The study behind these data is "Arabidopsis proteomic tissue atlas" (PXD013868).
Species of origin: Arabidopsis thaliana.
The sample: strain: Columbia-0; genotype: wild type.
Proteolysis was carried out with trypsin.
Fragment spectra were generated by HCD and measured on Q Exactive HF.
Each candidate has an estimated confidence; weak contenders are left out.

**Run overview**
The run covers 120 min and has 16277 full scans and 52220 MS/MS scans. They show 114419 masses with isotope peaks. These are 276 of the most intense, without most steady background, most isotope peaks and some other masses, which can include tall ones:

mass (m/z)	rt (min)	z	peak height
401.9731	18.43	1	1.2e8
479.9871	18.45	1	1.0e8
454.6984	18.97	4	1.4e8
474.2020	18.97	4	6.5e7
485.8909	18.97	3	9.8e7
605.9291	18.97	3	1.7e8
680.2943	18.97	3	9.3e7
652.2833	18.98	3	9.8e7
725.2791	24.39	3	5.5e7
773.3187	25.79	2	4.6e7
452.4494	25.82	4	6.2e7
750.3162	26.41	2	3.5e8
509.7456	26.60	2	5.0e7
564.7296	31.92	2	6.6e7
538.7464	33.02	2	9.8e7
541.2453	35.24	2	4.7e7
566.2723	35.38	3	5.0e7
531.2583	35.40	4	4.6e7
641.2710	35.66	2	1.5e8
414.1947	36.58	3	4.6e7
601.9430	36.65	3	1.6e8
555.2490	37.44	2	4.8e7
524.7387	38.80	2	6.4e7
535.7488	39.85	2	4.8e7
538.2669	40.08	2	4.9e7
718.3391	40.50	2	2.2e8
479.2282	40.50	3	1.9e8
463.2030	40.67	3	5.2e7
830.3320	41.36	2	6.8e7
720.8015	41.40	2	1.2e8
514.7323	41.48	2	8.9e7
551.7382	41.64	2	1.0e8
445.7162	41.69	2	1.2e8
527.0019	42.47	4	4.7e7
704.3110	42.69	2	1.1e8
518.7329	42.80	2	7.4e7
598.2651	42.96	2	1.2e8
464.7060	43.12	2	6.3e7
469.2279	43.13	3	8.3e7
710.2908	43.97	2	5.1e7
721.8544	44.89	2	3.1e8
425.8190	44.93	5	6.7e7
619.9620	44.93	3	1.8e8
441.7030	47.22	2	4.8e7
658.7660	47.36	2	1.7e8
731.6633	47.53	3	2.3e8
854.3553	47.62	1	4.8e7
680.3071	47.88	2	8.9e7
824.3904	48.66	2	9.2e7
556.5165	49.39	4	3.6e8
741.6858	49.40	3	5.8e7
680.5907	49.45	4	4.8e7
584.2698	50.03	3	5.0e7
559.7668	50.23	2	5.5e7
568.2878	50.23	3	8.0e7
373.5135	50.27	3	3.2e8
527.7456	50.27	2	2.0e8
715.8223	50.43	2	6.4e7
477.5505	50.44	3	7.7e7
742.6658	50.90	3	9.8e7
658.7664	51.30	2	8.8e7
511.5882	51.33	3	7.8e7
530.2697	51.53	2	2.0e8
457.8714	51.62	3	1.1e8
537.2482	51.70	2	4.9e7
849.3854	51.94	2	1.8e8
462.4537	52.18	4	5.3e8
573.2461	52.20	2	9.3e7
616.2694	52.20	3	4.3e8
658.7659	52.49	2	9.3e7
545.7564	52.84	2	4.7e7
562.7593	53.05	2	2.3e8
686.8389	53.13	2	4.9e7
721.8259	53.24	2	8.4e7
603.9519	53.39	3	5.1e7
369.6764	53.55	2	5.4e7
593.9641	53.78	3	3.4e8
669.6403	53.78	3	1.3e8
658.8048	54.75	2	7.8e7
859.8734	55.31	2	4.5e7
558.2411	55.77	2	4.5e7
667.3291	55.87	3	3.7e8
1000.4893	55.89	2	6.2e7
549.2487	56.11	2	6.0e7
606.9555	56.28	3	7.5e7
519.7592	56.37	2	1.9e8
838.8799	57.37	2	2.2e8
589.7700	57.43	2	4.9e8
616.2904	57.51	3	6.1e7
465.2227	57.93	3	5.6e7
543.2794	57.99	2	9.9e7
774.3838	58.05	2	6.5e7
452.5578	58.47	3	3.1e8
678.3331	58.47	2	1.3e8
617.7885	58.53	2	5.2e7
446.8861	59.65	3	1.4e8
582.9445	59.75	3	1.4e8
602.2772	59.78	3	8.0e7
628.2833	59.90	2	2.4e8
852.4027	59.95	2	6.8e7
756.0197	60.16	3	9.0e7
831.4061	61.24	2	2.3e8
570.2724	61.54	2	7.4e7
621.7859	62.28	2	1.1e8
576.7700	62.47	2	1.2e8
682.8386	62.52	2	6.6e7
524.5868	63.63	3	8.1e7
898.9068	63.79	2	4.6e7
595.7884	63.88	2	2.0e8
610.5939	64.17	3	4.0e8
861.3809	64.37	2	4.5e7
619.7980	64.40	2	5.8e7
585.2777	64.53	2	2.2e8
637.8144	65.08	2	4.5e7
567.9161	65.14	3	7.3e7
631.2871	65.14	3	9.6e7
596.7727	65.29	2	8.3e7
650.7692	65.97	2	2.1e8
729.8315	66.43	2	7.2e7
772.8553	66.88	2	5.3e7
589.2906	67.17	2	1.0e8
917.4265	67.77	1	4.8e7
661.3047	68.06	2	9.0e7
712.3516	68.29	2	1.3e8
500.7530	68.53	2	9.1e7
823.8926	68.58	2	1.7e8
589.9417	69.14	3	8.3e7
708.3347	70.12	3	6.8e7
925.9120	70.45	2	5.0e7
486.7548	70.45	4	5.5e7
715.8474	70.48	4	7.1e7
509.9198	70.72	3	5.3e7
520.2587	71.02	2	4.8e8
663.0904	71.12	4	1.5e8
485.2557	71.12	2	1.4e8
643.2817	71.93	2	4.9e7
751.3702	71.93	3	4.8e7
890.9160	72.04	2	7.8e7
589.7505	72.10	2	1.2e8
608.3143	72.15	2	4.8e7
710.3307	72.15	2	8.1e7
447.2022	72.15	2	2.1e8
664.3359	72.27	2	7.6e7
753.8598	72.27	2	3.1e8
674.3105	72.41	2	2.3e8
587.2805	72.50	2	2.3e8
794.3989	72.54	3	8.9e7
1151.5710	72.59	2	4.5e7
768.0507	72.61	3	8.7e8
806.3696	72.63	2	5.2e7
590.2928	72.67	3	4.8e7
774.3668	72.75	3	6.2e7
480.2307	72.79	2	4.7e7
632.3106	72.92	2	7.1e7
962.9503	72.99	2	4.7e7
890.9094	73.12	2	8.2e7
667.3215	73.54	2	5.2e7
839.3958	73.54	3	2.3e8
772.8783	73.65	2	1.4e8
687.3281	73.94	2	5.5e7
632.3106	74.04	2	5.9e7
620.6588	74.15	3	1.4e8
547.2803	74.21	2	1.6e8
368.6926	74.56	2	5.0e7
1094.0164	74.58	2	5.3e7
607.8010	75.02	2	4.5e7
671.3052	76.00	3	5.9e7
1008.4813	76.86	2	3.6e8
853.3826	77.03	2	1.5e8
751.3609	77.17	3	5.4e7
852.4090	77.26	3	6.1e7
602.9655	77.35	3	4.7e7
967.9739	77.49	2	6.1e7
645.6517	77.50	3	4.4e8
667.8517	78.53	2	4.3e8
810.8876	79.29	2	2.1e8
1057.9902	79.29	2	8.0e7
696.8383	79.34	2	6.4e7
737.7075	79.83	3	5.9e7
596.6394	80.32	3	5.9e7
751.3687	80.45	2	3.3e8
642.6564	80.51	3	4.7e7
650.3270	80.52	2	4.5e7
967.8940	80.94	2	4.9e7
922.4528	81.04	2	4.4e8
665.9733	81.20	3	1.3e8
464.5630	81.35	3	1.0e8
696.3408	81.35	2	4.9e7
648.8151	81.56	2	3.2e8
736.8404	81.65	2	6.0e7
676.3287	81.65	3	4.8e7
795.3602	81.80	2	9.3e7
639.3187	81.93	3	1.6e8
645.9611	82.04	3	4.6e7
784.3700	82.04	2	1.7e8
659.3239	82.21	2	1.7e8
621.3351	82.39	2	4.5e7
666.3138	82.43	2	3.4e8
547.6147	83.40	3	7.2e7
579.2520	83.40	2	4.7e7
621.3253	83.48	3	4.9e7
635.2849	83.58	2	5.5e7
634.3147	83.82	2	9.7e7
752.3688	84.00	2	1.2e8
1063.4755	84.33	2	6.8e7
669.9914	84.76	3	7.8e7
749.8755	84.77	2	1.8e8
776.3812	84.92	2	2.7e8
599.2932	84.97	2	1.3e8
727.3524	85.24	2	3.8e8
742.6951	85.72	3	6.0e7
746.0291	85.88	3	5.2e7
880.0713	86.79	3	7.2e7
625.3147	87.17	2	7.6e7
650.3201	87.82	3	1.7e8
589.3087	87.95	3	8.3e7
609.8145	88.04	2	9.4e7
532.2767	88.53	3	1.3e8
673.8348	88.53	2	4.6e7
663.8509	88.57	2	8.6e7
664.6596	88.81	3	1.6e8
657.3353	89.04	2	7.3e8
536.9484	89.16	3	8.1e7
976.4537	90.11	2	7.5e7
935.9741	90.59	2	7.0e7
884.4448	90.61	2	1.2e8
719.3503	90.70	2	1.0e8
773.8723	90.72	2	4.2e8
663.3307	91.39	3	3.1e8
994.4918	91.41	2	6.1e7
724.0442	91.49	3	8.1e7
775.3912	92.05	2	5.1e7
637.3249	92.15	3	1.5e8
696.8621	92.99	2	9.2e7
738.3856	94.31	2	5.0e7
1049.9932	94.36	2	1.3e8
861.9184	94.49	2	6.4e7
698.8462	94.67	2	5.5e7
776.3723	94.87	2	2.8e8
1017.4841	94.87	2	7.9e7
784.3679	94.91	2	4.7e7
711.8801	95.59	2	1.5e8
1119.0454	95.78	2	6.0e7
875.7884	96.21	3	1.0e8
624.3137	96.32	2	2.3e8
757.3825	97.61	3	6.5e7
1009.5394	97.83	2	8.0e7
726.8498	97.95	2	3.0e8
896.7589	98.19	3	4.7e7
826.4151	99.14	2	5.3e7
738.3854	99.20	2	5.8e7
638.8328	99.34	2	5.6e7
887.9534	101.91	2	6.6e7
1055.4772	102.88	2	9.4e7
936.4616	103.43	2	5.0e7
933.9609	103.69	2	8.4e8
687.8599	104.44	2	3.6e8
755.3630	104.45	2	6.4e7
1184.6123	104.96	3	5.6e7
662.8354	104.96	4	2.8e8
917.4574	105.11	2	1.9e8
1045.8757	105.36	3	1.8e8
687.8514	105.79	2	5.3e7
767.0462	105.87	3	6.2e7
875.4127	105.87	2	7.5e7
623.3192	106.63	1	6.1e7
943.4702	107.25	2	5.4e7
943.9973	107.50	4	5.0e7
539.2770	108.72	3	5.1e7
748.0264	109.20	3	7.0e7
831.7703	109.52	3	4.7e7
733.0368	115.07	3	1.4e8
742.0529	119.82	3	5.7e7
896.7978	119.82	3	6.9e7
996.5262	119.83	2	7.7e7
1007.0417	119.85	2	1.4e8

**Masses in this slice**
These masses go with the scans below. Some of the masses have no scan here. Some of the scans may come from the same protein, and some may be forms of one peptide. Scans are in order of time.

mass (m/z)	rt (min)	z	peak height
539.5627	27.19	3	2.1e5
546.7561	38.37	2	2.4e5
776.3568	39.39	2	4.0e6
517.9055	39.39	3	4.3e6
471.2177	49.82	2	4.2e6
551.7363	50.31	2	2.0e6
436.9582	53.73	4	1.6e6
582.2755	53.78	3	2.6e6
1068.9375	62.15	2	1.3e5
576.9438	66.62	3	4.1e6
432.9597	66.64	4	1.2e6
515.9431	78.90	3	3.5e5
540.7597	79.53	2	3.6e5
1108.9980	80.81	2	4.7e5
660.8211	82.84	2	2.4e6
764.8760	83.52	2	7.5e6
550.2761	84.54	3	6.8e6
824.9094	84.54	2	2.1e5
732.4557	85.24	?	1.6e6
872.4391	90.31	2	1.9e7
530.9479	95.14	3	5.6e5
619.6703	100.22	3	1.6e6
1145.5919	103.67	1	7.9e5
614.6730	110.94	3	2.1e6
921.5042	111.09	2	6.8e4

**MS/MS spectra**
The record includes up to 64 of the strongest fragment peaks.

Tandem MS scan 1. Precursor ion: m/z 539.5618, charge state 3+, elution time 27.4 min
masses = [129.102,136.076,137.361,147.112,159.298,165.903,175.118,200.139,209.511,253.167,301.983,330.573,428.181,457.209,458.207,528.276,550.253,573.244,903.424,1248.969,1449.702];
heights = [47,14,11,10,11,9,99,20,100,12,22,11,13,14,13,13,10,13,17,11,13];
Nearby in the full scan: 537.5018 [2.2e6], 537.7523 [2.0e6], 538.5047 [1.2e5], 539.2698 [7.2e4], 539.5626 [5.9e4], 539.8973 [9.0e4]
Ions assigned: none made
Proposed peptides: unknown

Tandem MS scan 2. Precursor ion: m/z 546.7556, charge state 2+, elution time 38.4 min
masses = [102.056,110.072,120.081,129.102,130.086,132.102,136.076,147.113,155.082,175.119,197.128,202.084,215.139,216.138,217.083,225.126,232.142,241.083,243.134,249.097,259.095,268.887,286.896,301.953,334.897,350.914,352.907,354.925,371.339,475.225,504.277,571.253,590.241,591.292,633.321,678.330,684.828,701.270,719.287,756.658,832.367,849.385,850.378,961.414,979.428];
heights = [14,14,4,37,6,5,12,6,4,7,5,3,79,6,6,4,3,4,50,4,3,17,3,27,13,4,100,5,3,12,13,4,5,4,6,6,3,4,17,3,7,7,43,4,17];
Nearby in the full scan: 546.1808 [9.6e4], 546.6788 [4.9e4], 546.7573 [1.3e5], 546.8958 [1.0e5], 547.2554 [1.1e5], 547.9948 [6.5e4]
Ions assigned:
132.102,y1
591.292,y5
678.330,y6
850.378,y8
979.428,y9
243.134,b2
832.367,b8
961.414,b9
225.126,b2-H2O
215.139,a2
102.056,E immonium
Proposed peptides: {"IEGDSSKDEL": "99%"}
From: Protein disulfide isomerase-like 1-3 (PDIL1-3, Q8VX13)

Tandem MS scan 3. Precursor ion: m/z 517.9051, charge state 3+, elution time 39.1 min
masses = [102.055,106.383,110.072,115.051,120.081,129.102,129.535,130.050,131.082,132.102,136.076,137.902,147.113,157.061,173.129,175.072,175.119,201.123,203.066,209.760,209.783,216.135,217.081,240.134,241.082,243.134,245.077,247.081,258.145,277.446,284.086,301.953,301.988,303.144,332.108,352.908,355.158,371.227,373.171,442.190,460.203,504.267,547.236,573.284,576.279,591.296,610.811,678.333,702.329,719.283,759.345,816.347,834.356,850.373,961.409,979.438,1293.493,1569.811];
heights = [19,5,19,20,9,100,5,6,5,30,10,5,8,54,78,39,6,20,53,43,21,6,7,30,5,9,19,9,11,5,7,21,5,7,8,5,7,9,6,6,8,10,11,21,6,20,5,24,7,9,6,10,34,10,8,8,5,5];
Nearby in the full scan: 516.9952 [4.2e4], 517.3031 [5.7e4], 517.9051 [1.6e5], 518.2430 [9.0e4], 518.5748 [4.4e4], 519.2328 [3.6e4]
Compared with scan 2, this peptide measures about 459.20 Da heavier. Shared peaks include that scan's y1, y5, y6, y8 and y9. Moved by the same mass: that scan's b2 to 702.329 (b6 here).
Ions assigned:
132.102,y1
504.267,y4
591.296,y5
678.333,y6
850.373,y8
979.438,y9
610.811,y11^2
203.066,b2
332.108,b3
460.203,b4
573.284,b5
702.329,b6
759.345,b7
961.409,b9
243.134,y2-H2O
442.190,b4-H2O
175.072,a2
355.158,DEK-H2O internal
371.227,EKI internal
373.171,DEK internal
102.055,E immonium
Proposed peptides: {"SDEKIEGDSSKDEL": "99%"}
From: Protein disulfide isomerase-like 1-3 (PDIL1-3, Q8VX13)

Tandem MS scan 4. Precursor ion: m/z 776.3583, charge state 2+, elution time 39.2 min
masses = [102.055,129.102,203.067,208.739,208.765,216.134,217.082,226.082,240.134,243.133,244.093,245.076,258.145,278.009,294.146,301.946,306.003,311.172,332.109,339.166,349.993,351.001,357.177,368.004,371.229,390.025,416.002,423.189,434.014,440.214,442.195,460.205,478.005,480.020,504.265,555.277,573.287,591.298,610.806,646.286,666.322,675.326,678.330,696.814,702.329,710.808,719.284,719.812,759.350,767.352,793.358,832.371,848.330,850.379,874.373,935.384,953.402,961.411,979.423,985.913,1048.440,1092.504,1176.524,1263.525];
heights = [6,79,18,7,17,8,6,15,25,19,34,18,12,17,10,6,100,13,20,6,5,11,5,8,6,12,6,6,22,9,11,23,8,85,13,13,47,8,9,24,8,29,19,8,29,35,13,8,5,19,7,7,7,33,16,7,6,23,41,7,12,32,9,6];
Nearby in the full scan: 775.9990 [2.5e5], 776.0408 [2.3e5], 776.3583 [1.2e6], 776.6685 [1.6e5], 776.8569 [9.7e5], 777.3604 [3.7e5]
The same neutral mass as scan 3, at another charge and at about the same time. Shared peaks include scan 3's b7, b9, y4, y5, y6, y8, y9 and y11^2.
Ions assigned:
504.265,y4
591.298,y5
678.330,y6
793.358,y7
850.379,y8
979.423,y9
1092.504,y10
610.806,y11^2
675.326,y12^2
203.067,b2
332.109,b3
460.205,b4
573.287,b5
702.329,b6
759.350,b7
874.373,b8
961.411,b9
1048.440,b10
646.286,b12^2
710.808,b13^2
243.133,y2-H2O
832.371,y8-H2O
666.322,y12-H2O^2
442.195,b4-H2O
555.277,b5-H2O
767.352,precursor-H2O^2
216.134,SK internal
217.082,DE-CO internal
240.134,EK-H2O internal
245.076,DE internal
258.145,EK internal
371.229,EKI internal
102.055,E immonium
Proposed peptides: {"SDEKIEGDSSKDEL": "99%"}
From: Protein disulfide isomerase-like 1-3 (PDIL1-3, Q8VX13)

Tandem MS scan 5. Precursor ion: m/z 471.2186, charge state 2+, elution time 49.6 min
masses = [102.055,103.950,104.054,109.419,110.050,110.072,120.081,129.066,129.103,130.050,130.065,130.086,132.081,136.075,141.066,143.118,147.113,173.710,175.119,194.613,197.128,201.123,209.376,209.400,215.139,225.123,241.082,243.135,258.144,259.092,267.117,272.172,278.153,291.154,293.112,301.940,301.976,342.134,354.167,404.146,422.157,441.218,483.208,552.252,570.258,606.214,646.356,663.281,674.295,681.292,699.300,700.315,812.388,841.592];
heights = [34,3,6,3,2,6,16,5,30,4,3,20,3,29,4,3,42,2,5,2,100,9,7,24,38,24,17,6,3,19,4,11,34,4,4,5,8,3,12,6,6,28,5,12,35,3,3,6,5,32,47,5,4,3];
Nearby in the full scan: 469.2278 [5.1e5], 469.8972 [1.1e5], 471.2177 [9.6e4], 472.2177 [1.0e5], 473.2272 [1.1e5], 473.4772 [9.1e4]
Ions assigned:
147.113,y1
278.153,y2
441.218,y3
570.258,y4
699.300,y5
812.388,y6
243.135,b2
129.103,y1-H2O
130.086,y1-NH3
552.252,y4-H2O
681.292,y5-H2O
225.123,b2-H2O
354.167,b3-H2O
483.208,b4-H2O
102.055,a1
215.139,a2
241.082,EE-H2O internal
259.092,EE internal
293.112,EY internal
404.146,EEY-H2O internal
422.157,EEY internal
104.054,M immonium
136.075,Y immonium
Proposed peptides: {"ELEEYMK": "99%"}
From: DNAJ heat shock N-terminal domain-containing protein (At1g21080, F4HWD5)

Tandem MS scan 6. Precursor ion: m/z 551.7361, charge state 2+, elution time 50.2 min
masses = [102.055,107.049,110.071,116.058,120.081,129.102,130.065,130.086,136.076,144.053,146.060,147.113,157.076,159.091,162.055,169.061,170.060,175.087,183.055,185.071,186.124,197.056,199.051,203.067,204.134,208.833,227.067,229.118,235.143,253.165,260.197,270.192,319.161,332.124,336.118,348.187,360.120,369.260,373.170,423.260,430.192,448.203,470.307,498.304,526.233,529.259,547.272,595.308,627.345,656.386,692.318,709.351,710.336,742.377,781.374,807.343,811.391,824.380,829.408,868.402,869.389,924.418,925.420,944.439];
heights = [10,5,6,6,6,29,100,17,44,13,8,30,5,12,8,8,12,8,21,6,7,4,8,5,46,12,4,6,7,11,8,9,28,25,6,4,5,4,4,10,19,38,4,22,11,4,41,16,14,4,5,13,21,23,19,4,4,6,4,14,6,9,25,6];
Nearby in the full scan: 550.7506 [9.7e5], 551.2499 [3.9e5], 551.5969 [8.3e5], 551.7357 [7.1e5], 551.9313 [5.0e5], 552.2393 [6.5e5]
Ions assigned: none made
Proposed peptides: none found
Some peaks fit a peptide that may have been co-isolated: LRVEEDSDNGDYLK, charge 3, m/z 551.60; its peaks: y1 147.113, y2 260.197, b2 270.192, b3 369.260, y3 423.260, b4 498.304, y5 595.308, b5 627.345, y6 709.351, b6 742.377, y7 824.380, b7 829.408

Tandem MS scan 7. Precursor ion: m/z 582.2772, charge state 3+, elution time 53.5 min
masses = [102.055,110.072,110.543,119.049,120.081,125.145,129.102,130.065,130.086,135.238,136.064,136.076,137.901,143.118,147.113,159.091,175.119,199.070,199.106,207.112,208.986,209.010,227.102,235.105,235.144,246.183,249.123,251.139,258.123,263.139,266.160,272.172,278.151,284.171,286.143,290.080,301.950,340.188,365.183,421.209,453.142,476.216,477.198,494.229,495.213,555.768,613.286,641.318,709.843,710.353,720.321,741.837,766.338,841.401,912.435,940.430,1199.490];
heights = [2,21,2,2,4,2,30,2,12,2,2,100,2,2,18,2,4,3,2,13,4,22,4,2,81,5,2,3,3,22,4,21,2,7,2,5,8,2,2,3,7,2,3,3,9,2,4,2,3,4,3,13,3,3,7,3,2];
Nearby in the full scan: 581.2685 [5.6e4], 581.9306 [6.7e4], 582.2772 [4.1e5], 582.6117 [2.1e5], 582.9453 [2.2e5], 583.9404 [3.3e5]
Ions assigned:
147.113,y1
284.171,y2
278.151,y5^2
940.430,y8
555.768,y10^2
613.286,y11^2
741.837,y13^2
263.139,b2
129.102,y1-H2O
130.086,y1-NH3
266.160,y2-H2O
709.843,y13-CH4SO^2
235.144,a2
258.123,AW internal
102.055,E immonium
110.072,H immonium
136.076,Y immonium
159.091,W immonium
Proposed peptides: {"YVAWDGLHM(+15.99)TEAAHK": "99%"}
From: GDSL esterase/lipase At1g31550 (At1g31550, Q9C857)

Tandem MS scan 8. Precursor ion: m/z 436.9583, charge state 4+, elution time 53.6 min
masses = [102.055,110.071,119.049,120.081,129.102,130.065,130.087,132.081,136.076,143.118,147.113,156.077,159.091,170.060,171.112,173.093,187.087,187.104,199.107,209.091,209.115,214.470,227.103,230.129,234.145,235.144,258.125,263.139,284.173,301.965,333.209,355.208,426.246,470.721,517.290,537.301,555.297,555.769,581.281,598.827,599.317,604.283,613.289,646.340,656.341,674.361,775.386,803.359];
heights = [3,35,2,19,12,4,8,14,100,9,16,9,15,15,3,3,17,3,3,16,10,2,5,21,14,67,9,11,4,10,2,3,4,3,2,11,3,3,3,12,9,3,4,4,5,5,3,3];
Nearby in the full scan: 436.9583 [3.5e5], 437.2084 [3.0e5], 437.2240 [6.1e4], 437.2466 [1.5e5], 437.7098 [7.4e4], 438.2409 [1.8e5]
The same neutral mass as scan 7, in a different charge state and at about the same time. Shared peaks include that scan's b2, y1, y2, y10^2 and y11^2.
Ions assigned:
147.113,y1
284.173,y2
355.208,y3
426.246,y4
555.297,y5
656.341,y6
803.359,y7
470.721,y8^2
555.769,y10^2
613.289,y11^2
263.139,b2
129.102,y1-H2O
130.087,y1-NH3
604.283,y11-H2O^2
235.144,a2
143.118,VA-CO internal
171.112,VA internal
230.129,AW-CO internal
258.125,AW internal
102.055,E immonium
110.071,H immonium
136.076,Y immonium
159.091,W immonium
Proposed peptides: {"YVAWDGLHM(+15.99)TEAAHK": "99%"}
From: GDSL esterase/lipase At1g31550 (At1g31550, Q9C857)

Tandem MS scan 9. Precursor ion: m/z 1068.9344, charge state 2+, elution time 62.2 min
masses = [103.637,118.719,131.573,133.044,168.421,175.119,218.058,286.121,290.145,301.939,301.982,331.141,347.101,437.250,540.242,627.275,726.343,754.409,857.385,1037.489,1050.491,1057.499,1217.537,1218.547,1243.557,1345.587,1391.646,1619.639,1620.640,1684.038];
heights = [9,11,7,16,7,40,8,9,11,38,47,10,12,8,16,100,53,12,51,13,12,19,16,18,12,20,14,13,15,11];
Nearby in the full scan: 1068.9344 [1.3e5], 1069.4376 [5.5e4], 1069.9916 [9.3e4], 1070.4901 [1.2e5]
Ions assigned:
175.119,y1
290.145,y2
540.242,y4
627.275,y5
726.343,y6
857.385,y7
1057.499,y9
1217.537,y10
1345.587,y12
331.141,b3
218.058,GC(+57.02) internal
347.101,C(+57.02)GE internal
133.044,C(cam) immonium
1218.547,y10 13C
Proposed peptides: {"LGC(+57.02)GEGGC(+57.02)GAC(+57.02)TVMVSSYDR isolated at M+1": "99%"}
From: Xanthine dehydrogenase 1 (XDH1, Q8GUQ8)

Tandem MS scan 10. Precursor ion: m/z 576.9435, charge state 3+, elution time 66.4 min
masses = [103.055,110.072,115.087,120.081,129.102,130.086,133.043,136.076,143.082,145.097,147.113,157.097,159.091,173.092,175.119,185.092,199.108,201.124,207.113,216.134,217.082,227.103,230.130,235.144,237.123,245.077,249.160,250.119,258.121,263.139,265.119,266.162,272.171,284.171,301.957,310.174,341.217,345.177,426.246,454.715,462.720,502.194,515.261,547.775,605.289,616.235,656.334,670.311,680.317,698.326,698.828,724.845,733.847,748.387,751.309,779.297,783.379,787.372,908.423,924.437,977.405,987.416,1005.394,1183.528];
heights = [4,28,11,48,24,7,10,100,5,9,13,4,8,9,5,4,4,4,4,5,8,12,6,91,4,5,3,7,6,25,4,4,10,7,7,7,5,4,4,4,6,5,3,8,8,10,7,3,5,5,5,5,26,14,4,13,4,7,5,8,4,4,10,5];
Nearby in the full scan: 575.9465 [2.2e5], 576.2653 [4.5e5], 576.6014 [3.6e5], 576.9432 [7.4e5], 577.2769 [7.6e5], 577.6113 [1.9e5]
Relative to scan 8, this peptide measures about 16.00 Da lighter. Recurring here: that scan's b2, y1, y2, y4 and y6. Moved by the same mass, divided by the ion's charge: scan 8's y7 to 787.372, y8^2 to 462.720, y10^2 to 547.775, y11^2 to 605.289.
Ions assigned:
147.113,y1
284.171,y2
426.246,y4
656.334,y6
787.372,y7
924.437,y8
462.720,y8^2
547.775,y10^2
605.289,y11^2
698.326,y12^2
733.847,y13^2
783.379,y14^2
263.139,b2
129.102,y1-H2O
130.086,y1-NH3
266.162,y2-H2O
724.845,y13-H2O^2
235.144,a2
115.087,AA-CO internal
143.082,AA internal
230.130,AW-CO internal
258.121,AW internal
110.072,H immonium
136.076,Y immonium
159.091,W immonium
698.828,y12^2 13C
Proposed peptides: {"YVAWDGLHMTEAAHK": "99%"}
From: GDSL esterase/lipase At1g31550 (At1g31550, Q9C857)

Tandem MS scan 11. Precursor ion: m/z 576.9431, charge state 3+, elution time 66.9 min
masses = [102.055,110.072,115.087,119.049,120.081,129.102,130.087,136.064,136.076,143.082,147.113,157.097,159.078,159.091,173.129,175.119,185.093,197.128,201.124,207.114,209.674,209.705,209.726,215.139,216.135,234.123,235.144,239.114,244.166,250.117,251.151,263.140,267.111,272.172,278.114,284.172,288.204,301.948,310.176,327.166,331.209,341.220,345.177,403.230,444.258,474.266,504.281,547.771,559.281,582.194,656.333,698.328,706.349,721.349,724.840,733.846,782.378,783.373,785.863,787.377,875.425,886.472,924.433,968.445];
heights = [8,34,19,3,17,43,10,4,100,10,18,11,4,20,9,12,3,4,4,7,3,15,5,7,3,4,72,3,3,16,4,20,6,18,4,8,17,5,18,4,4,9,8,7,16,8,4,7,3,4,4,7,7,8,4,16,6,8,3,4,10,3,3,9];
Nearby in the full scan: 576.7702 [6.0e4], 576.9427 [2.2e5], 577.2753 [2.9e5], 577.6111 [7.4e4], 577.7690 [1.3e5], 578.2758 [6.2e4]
Same precursor as scan 10. Shared peaks include scan 10's y2, y6, y7, y8, y10^2, y12^2, y13^2 and y14^2.
Ions assigned:
147.113,y1
284.172,y2
656.333,y6
787.377,y7
924.433,y8
547.771,y10^2
698.328,y12^2
733.846,y13^2
783.373,y14^2
263.140,b2
129.102,y1-H2O
130.087,y1-NH3
724.840,y13-H2O^2
235.144,a2
115.087,AA-CO internal
143.082,AA internal
251.151,LH internal
102.055,E immonium
110.072,H immonium
136.076,Y immonium
159.091,W immonium
Proposed peptides: {"YVAWDGLHMTEAAHK": "99%"}
From: GDSL esterase/lipase At1g31550 (At1g31550, Q9C857)

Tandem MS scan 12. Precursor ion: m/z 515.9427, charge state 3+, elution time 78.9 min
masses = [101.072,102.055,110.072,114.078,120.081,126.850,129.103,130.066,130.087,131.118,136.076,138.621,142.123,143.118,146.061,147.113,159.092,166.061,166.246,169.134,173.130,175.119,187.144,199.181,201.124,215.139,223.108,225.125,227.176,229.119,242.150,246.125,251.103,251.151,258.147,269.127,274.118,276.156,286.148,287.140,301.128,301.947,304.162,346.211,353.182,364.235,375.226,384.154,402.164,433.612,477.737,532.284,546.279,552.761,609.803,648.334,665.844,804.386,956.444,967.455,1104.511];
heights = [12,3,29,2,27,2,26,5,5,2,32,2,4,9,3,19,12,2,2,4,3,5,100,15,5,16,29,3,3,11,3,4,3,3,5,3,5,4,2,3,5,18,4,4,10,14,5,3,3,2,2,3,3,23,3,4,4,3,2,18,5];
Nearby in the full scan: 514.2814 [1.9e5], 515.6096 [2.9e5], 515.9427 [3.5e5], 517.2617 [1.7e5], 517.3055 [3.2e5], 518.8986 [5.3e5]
Ions assigned:
147.113,y1
276.156,y2
375.226,y3
804.386,y6
967.455,y7
1104.511,y8
552.761,y8^2
665.844,y10^2
215.139,b2
129.103,y1-H2O
130.087,y1-NH3
258.147,y2-H2O
187.144,a2
199.181,LL-CO internal
201.124,VE-CO internal
227.176,LL internal
229.119,VE internal
251.151,IH internal
301.128,HY internal
364.235,LIH internal
101.072,Q immonium
102.055,E immonium
110.072,H immonium
136.076,Y immonium
159.092,W immonium
Proposed peptides: {"TLLIHYQWDVEK isolated at M+1": "99%"}
From: Probable E3 ubiquitin-protein ligase ARI1 (ARI1, Q949V6)

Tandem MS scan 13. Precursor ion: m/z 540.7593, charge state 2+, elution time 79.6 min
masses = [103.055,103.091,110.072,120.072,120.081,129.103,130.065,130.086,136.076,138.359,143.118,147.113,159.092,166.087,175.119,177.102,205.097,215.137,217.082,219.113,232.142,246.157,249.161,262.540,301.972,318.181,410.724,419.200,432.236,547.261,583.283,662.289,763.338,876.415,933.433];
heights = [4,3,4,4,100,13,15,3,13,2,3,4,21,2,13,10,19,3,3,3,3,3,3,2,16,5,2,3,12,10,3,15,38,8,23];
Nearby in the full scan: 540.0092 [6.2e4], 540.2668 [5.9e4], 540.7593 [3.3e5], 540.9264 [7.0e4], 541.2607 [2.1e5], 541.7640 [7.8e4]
Ions assigned:
175.119,y1
246.157,y2
432.236,y3
547.261,y4
662.289,y5
763.338,y6
876.415,y7
933.433,y8
205.097,b2
318.181,b3
177.102,a2
215.137,LT internal
217.082,TD internal
120.081,F immonium
159.092,W immonium
Proposed peptides: {"FGLTDDWAR": "99%"}
From: F-box protein SKIP17 (SKIP17, Q0WRC9)

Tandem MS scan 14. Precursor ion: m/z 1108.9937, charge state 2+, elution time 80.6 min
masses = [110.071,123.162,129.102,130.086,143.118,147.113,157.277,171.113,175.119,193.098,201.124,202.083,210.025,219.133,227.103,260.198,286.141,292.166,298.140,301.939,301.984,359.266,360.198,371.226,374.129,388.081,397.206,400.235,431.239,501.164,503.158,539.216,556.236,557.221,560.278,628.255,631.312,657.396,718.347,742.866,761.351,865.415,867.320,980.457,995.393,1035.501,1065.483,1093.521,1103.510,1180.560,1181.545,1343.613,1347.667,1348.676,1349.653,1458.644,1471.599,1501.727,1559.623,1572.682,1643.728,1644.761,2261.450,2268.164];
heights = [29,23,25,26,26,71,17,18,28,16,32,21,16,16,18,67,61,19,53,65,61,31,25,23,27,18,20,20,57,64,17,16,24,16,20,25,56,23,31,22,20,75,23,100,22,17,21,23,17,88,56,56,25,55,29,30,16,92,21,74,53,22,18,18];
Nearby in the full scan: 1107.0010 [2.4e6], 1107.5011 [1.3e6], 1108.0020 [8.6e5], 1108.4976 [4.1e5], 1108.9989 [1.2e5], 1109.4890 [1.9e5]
Ions assigned:
175.119,y1
360.198,y3
431.239,y4
560.278,y5
631.312,y6
718.347,y7
865.415,y8
980.457,y9
1093.521,y10
1180.560,y11
1343.613,y12
1458.644,y13
1572.682,y14
1643.728,y15
202.083,b2
374.129,b4
556.236,b6-H2O
557.221,b6-NH3
628.255,b7-NH3
Proposed peptides: {"NSGDSLANDYSIDFSAEANAR": "99%"}
From: hypothetical protein (AT9943_LOCUS4307, A0A7G2E2D3)

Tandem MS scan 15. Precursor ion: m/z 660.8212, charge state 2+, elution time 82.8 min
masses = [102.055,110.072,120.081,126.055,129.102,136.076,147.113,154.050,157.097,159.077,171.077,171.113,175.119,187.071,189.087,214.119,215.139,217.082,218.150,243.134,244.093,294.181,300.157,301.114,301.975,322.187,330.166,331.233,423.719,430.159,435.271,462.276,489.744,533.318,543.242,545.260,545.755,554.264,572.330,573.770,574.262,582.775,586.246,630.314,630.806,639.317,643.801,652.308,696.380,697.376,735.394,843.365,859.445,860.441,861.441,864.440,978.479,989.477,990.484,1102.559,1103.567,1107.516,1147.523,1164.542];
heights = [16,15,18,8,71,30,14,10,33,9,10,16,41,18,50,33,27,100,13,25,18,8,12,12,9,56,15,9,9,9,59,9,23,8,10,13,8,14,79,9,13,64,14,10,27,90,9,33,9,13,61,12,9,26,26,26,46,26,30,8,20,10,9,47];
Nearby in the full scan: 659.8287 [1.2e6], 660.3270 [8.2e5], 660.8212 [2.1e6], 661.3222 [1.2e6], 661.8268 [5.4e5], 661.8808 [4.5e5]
Ions assigned:
175.119,y1
322.187,y2
435.271,y3
572.330,y4
735.394,y5
864.440,y6
978.479,y7
489.744,y7^2
1107.516,y8
554.264,y8^2
1164.542,y9
582.775,y9^2
157.097,b1
214.119,b2
586.246,b5
573.770,b9^2
423.719,y6-H2O^2
545.260,y8-H2O^2
545.755,y8-NH3^2
1147.523,y9-NH3
574.262,y9-NH3^2
129.102,a1
652.308,precursor-NH3^2
159.077,GE-CO internal
187.071,GE internal
244.093,EN internal
301.114,GEN internal
430.159,GENE internal
102.055,E immonium
110.072,H immonium
120.081,F immonium
136.076,Y immonium
Proposed peptides: {"(+43.01)-LGENEYHLFR": "90%"}
From: 10 kDa chaperonin, mitochondrial (CPN10, P34893)

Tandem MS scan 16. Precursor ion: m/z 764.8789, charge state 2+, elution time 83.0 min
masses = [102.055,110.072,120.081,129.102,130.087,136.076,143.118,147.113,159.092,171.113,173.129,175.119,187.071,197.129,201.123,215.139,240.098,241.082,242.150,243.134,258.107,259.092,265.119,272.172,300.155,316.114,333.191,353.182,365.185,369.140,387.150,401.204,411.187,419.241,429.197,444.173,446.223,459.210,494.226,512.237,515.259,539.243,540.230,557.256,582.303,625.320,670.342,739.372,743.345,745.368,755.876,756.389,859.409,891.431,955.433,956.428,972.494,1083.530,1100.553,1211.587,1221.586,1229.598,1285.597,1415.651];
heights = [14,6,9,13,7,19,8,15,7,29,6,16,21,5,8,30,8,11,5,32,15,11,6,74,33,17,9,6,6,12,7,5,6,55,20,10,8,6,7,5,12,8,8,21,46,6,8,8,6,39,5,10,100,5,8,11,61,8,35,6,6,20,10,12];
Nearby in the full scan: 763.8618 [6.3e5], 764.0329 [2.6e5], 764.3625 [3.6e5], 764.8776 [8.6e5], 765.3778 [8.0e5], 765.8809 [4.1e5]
Ions assigned:
175.119,y1
272.172,y2
419.241,y3
582.303,y4
745.368,y5
859.409,y6
972.494,y7
1100.553,y8
1229.598,y9
1415.651,y11
171.113,b2
300.155,b3
429.197,b4
557.256,b5
670.342,b6
1083.530,y8-NH3
1211.587,y9-H2O
411.187,b4-H2O
539.243,b5-H2O
540.230,b5-NH3
143.118,a2
401.204,a4
755.876,precursor-H2O^2
187.071,GE internal
240.098,EQ-H2O internal
241.082,EE-H2O internal
242.150,QI internal
258.107,EQ internal
259.092,EE internal
316.114,GEE internal
369.140,EEQ-H2O internal
387.150,EEQ internal
444.173,GEEQ internal
102.055,E immonium
120.081,F immonium
136.076,Y immonium
Proposed peptides: {"LGEEQINYYFPR": "99%"}
From: DNAJ heat shock N-terminal domain-containing protein (At1g21080, F4HWD5)

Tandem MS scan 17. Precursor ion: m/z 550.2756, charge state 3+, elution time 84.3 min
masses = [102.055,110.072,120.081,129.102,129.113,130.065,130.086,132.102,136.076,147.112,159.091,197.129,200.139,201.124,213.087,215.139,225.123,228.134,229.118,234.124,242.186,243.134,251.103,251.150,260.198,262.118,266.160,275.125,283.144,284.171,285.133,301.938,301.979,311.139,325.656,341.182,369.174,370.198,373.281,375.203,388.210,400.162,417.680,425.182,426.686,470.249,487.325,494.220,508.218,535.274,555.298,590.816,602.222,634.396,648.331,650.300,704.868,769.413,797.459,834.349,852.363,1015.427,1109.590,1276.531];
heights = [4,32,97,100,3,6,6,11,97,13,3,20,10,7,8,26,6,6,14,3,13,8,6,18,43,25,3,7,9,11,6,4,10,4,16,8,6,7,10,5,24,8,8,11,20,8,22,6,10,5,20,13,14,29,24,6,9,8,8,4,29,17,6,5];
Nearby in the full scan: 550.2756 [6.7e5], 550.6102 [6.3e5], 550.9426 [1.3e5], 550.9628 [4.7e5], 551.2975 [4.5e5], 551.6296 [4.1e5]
Ions assigned:
132.102,y1
260.198,y2
373.281,y3
487.325,y4
634.396,y5
797.459,y6
251.150,b2
388.210,b3
535.274,b4
650.300,b5
325.656,b5^2
369.174,b6^2
852.363,b7
426.686,b7^2
1015.427,b8
508.218,b8^2
1276.531,b10
242.186,y2-H2O
370.198,b3-H2O
834.349,b7-H2O
417.680,b7-H2O^2
200.139,NI-CO internal
228.134,NI internal
234.124,FN-CO internal
262.118,FN internal
275.125,HH internal
283.144,YF-CO internal
285.133,HF internal
311.139,YF internal
375.203,FNI internal
400.162,HFD internal
425.182,YFN internal
110.072,H immonium
120.081,F immonium
136.076,Y immonium
Proposed peptides: {"LHHFDSDYFNIKI": "99%"}
From: Eukaryotic translation initiation factor 3 subunit I (TIF3I1, Q38884)

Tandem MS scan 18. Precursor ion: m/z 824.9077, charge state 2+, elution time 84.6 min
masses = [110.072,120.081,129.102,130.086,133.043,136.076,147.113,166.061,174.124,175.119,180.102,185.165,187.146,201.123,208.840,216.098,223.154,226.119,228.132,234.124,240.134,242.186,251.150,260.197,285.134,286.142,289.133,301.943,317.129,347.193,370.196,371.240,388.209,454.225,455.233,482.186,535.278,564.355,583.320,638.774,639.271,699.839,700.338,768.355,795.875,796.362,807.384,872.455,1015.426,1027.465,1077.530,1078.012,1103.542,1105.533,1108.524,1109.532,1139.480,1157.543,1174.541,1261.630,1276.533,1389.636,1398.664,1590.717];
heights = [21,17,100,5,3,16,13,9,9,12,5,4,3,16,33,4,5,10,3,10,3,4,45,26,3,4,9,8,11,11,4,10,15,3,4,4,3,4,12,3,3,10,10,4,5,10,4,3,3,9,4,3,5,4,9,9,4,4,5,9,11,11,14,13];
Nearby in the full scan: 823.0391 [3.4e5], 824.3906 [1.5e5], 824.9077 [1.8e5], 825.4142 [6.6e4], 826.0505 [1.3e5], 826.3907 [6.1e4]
The same neutral mass as scan 17, in a different charge state and at about the same time. Shared peaks include that scan's b2, b3, b4, b8, b10 and y2.
Ions assigned:
260.197,y2
1398.664,y11
699.839,y11^2
251.150,b2
388.209,b3
535.278,b4
1015.426,b8
1276.533,b10
638.774,b10^2
1389.636,b11
242.186,y2-H2O
370.196,b3-H2O
223.154,a2
110.072,H immonium
120.081,F immonium
136.076,Y immonium
639.271,b10^2 13C
700.338,y11^2 13C
Proposed peptides: {"LHHFDSDYFNIKI": "99%"}
From: Eukaryotic translation initiation factor 3 subunit I (TIF3I1, Q38884)

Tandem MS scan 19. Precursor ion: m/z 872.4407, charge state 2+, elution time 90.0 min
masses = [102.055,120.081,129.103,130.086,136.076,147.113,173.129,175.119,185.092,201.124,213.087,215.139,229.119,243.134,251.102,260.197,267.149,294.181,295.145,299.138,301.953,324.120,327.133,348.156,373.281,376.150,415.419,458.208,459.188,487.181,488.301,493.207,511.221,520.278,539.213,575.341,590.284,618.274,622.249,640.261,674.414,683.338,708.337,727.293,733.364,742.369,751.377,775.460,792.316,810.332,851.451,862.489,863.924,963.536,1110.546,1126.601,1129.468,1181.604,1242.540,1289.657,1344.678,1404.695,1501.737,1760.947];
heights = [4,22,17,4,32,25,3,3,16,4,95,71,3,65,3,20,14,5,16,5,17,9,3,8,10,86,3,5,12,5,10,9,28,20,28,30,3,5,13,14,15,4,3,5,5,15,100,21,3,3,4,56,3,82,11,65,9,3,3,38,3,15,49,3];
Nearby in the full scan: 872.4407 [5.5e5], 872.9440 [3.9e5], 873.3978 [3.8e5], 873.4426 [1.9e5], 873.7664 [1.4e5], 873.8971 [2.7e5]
Ions assigned:
147.113,y1
260.197,y2
373.281,y3
488.301,y4
575.341,y5
674.414,y6
775.460,y7
862.489,y8
963.536,y9
1126.601,y10
1289.657,y11
1404.695,y12
1501.737,y13
751.377,y13^2
243.134,b2
618.274,b5
129.103,y1-H2O
130.086,y1-NH3
742.369,y13-H2O^2
215.139,a2
590.284,a5
863.924,precursor-NH3^2
173.129,TV-CO internal
185.092,PD-CO internal
201.124,TV internal
213.087,PD internal
229.119,DI internal
299.138,YY-CO internal
327.133,YY internal
376.150,PDY internal
539.213,PDYY internal
640.261,PDYYT internal
727.293,PDYYTS internal
102.055,E immonium
136.076,Y immonium
Proposed peptides: {"IEPDYYTSTVSDIIK": "99%"}
From: Phosphoglycolate phosphatase 2 (PGLP2, Q8GWU0)

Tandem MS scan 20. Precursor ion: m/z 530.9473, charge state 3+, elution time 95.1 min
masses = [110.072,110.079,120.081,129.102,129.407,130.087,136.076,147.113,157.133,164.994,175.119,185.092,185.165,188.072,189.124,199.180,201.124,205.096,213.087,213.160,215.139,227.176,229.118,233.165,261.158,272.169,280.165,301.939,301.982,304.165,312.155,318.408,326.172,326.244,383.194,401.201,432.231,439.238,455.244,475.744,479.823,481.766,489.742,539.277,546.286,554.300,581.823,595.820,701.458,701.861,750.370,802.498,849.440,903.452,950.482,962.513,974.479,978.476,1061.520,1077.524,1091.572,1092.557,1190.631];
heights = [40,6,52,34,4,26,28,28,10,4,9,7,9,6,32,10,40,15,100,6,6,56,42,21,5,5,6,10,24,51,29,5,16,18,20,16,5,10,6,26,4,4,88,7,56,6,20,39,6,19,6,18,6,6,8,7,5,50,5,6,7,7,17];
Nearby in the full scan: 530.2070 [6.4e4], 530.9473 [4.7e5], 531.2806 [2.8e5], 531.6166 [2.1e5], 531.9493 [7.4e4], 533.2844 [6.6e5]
Ions assigned:
189.124,y2
401.201,y4
229.118,b2
978.476,b9
489.742,b9^2
1091.572,b10
546.286,b10^2
1190.631,b11
595.820,b11^2
701.861,b13^2
383.194,y4-H2O
201.124,a2
950.482,a9
185.092,PD-CO internal
185.165,IV-CO internal
205.096,GF internal
213.087,PD internal
213.160,IV internal
312.155,VPD internal
326.172,PDL internal
110.072,H immonium
120.081,F immonium
Proposed peptides: {"IDLSAHGFHIVPDLG": "80%"}
From: Xanthine dehydrogenase 1 (XDH1, Q8GUQ8), if the peptide is right

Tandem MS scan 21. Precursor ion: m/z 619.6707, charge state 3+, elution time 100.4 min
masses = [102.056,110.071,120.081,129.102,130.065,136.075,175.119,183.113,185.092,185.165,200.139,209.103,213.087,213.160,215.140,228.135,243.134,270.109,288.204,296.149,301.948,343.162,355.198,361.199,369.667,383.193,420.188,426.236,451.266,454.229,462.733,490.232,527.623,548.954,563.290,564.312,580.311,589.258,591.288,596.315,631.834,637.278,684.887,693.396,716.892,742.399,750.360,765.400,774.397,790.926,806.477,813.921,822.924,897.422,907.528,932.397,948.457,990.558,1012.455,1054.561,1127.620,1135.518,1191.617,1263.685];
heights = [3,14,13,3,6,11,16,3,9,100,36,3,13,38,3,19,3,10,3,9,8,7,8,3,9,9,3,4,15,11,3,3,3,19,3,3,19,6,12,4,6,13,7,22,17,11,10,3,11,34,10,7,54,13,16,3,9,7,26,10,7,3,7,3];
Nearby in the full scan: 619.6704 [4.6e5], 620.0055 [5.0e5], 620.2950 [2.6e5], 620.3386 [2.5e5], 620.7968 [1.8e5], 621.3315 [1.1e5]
Ions assigned:
175.119,y1
288.204,y2
451.266,y3
580.311,y4
693.396,y5
806.477,y6
907.528,y7
1054.561,y8
1191.617,y9
596.315,y9^2
631.834,y10^2
716.892,y12^2
774.397,y13^2
822.924,y14^2
548.954,y14^3
213.160,b2
563.290,y4-NH3
990.558,y8-CH4SO
1127.620,y9-CH4SO
564.312,y9-CH4SO^2
684.887,y12-CH4SO^2
742.399,y13-CH4SO^2
765.400,y13-H2O^2
790.926,y14-CH4SO^2
813.921,y14-H2O^2
185.165,a2
185.092,PD-CO internal
209.103,AH internal
213.087,PD internal
215.140,TL internal
243.134,LE internal
270.109,PDG internal
383.193,LPDG internal
454.229,PDGLA internal
591.288,PDGLAH internal
102.056,E immonium
110.071,H immonium
136.075,Y immonium
Proposed peptides: {"VLPDGLAHM(+15.99)TLLEYLR": "99%"}
From: Xanthine dehydrogenase 1 (XDH1, Q8GUQ8) (or a close relative)

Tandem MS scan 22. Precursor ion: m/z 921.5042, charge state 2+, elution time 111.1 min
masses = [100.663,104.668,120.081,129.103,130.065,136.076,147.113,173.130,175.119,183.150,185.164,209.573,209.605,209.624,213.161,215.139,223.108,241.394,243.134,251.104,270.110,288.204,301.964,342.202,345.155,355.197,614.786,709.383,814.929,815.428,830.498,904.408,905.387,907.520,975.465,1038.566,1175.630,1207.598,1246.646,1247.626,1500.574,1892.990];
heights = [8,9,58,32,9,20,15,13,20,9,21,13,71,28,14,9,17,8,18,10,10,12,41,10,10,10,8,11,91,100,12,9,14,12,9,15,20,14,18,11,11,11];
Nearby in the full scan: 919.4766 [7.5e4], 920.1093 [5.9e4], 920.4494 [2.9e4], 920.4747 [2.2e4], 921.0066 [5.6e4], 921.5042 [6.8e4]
Ions assigned:
175.119,y1
288.204,y2
907.520,y7
1038.566,y8
1175.630,y9
1246.646,y10
814.929,y14^2
213.161,b2
185.164,a2
270.110,PDG internal
136.076,Y immonium
815.428,y14^2 13C
Proposed peptides: {"VLPDGLAHMTLLEYLR isolated at M+1": "90%"}
From: Xanthine dehydrogenase 1 (XDH1, Q8GUQ8) (or a close relative)

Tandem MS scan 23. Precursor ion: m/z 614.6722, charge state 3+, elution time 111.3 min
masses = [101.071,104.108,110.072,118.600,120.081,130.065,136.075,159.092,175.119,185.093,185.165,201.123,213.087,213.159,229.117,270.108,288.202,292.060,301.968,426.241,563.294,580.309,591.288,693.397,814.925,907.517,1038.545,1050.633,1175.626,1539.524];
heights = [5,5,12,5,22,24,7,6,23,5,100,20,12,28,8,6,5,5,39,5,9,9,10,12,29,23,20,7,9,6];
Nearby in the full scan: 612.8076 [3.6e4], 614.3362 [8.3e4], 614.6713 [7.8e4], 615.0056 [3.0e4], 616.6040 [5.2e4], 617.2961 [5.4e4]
Ions assigned:
175.119,y1
288.202,y2
580.309,y4
693.397,y5
907.517,y7
1175.626,y9
814.925,y14^2
213.159,b2
185.165,a2
185.093,PD-CO internal
213.087,PD internal
270.108,PDG internal
591.288,PDGLAH internal
110.072,H immonium
136.075,Y immonium
Proposed peptides: {"VLPDGLAHMTLLEYLR isolated at M+1": "99%"}
From: Xanthine dehydrogenase 1 (XDH1, Q8GUQ8) (or a close relative)

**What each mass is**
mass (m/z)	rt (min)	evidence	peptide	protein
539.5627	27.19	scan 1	not assigned	-
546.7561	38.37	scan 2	IEGDSSKDEL	PDIL1-3
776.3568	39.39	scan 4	SDEKIEGDSSKDEL	PDIL1-3
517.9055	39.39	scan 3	SDEKIEGDSSKDEL	PDIL1-3
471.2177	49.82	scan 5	ELEEYMK	DNAJ heat shock N-terminal domain-containing protein (F4HWD5)
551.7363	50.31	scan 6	not assigned	-
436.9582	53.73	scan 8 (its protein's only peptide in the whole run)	YVAWDGLHM(+15.99)TEAAHK	At1g31550 (rests on one peptide)
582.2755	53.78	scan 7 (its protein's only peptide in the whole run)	YVAWDGLHM(+15.99)TEAAHK	At1g31550 (rests on one peptide)
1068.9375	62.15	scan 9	LGC(+57.02)GEGGC(+57.02)GAC(+57.02)TVMVSSYDR isolated at M+1	XDH1
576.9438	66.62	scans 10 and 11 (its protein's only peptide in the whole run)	YVAWDGLHMTEAAHK	At1g31550 (rests on one peptide)
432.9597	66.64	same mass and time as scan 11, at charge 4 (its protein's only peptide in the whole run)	YVAWDGLHMTEAAHK	At1g31550 (rests on one peptide)
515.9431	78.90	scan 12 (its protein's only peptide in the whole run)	TLLIHYQWDVEK isolated at M+1	ARI1 (rests on one peptide)
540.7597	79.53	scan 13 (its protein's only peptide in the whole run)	FGLTDDWAR	SKIP17 (rests on one peptide)
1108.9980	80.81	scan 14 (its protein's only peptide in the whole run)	NSGDSLANDYSIDFSAEANAR	hypothetical protein (A0A7G2E2D3) (rests on one peptide)
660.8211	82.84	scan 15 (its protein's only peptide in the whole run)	(+43.01)-LGENEYHLFR	CPN10 (rests on one peptide)
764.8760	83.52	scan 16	LGEEQINYYFPR	DNAJ heat shock N-terminal domain-containing protein (F4HWD5)
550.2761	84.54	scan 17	LHHFDSDYFNIKI	TIF3I1
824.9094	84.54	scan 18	LHHFDSDYFNIKI	TIF3I1
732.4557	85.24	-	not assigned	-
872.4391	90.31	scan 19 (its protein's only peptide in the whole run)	IEPDYYTSTVSDIIK	PGLP2 (rests on one peptide)
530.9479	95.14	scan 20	IDLSAHGFHIVPDLG (uncertain)	XDH1, if the peptide is right
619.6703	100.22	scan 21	VLPDGLAHM(+15.99)TLLEYLR	XDH1 (or a close relative)
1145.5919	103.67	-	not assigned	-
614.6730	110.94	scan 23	VLPDGLAHMTLLEYLR isolated at M+1	XDH1 (or a close relative)
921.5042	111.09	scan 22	VLPDGLAHMTLLEYLR isolated at M+1	XDH1 (or a close relative)

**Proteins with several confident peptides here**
- Scans 2, 3 and 4: 2 peptides of Protein disulfide isomerase-like 1-3 (PDIL1-3, Q8VX13). These scans cover residues 566-579 of its 579 residues.
- Scans 5 and 16: 2 peptides of DNAJ heat shock N-terminal domain-containing protein (At1g21080, F4HWD5). These scans cover residues 250-256 and 378-389 of its 400 residues.
- Scans 9, 21, 22 and 23: 2 peptides of Xanthine dehydrogenase 1 (XDH1, Q8GUQ8). These scans cover residues 27-42 and 51-70 of its 1361 residues. 1 of the peptides could also come from a close relative. Scan 20 may belong here too.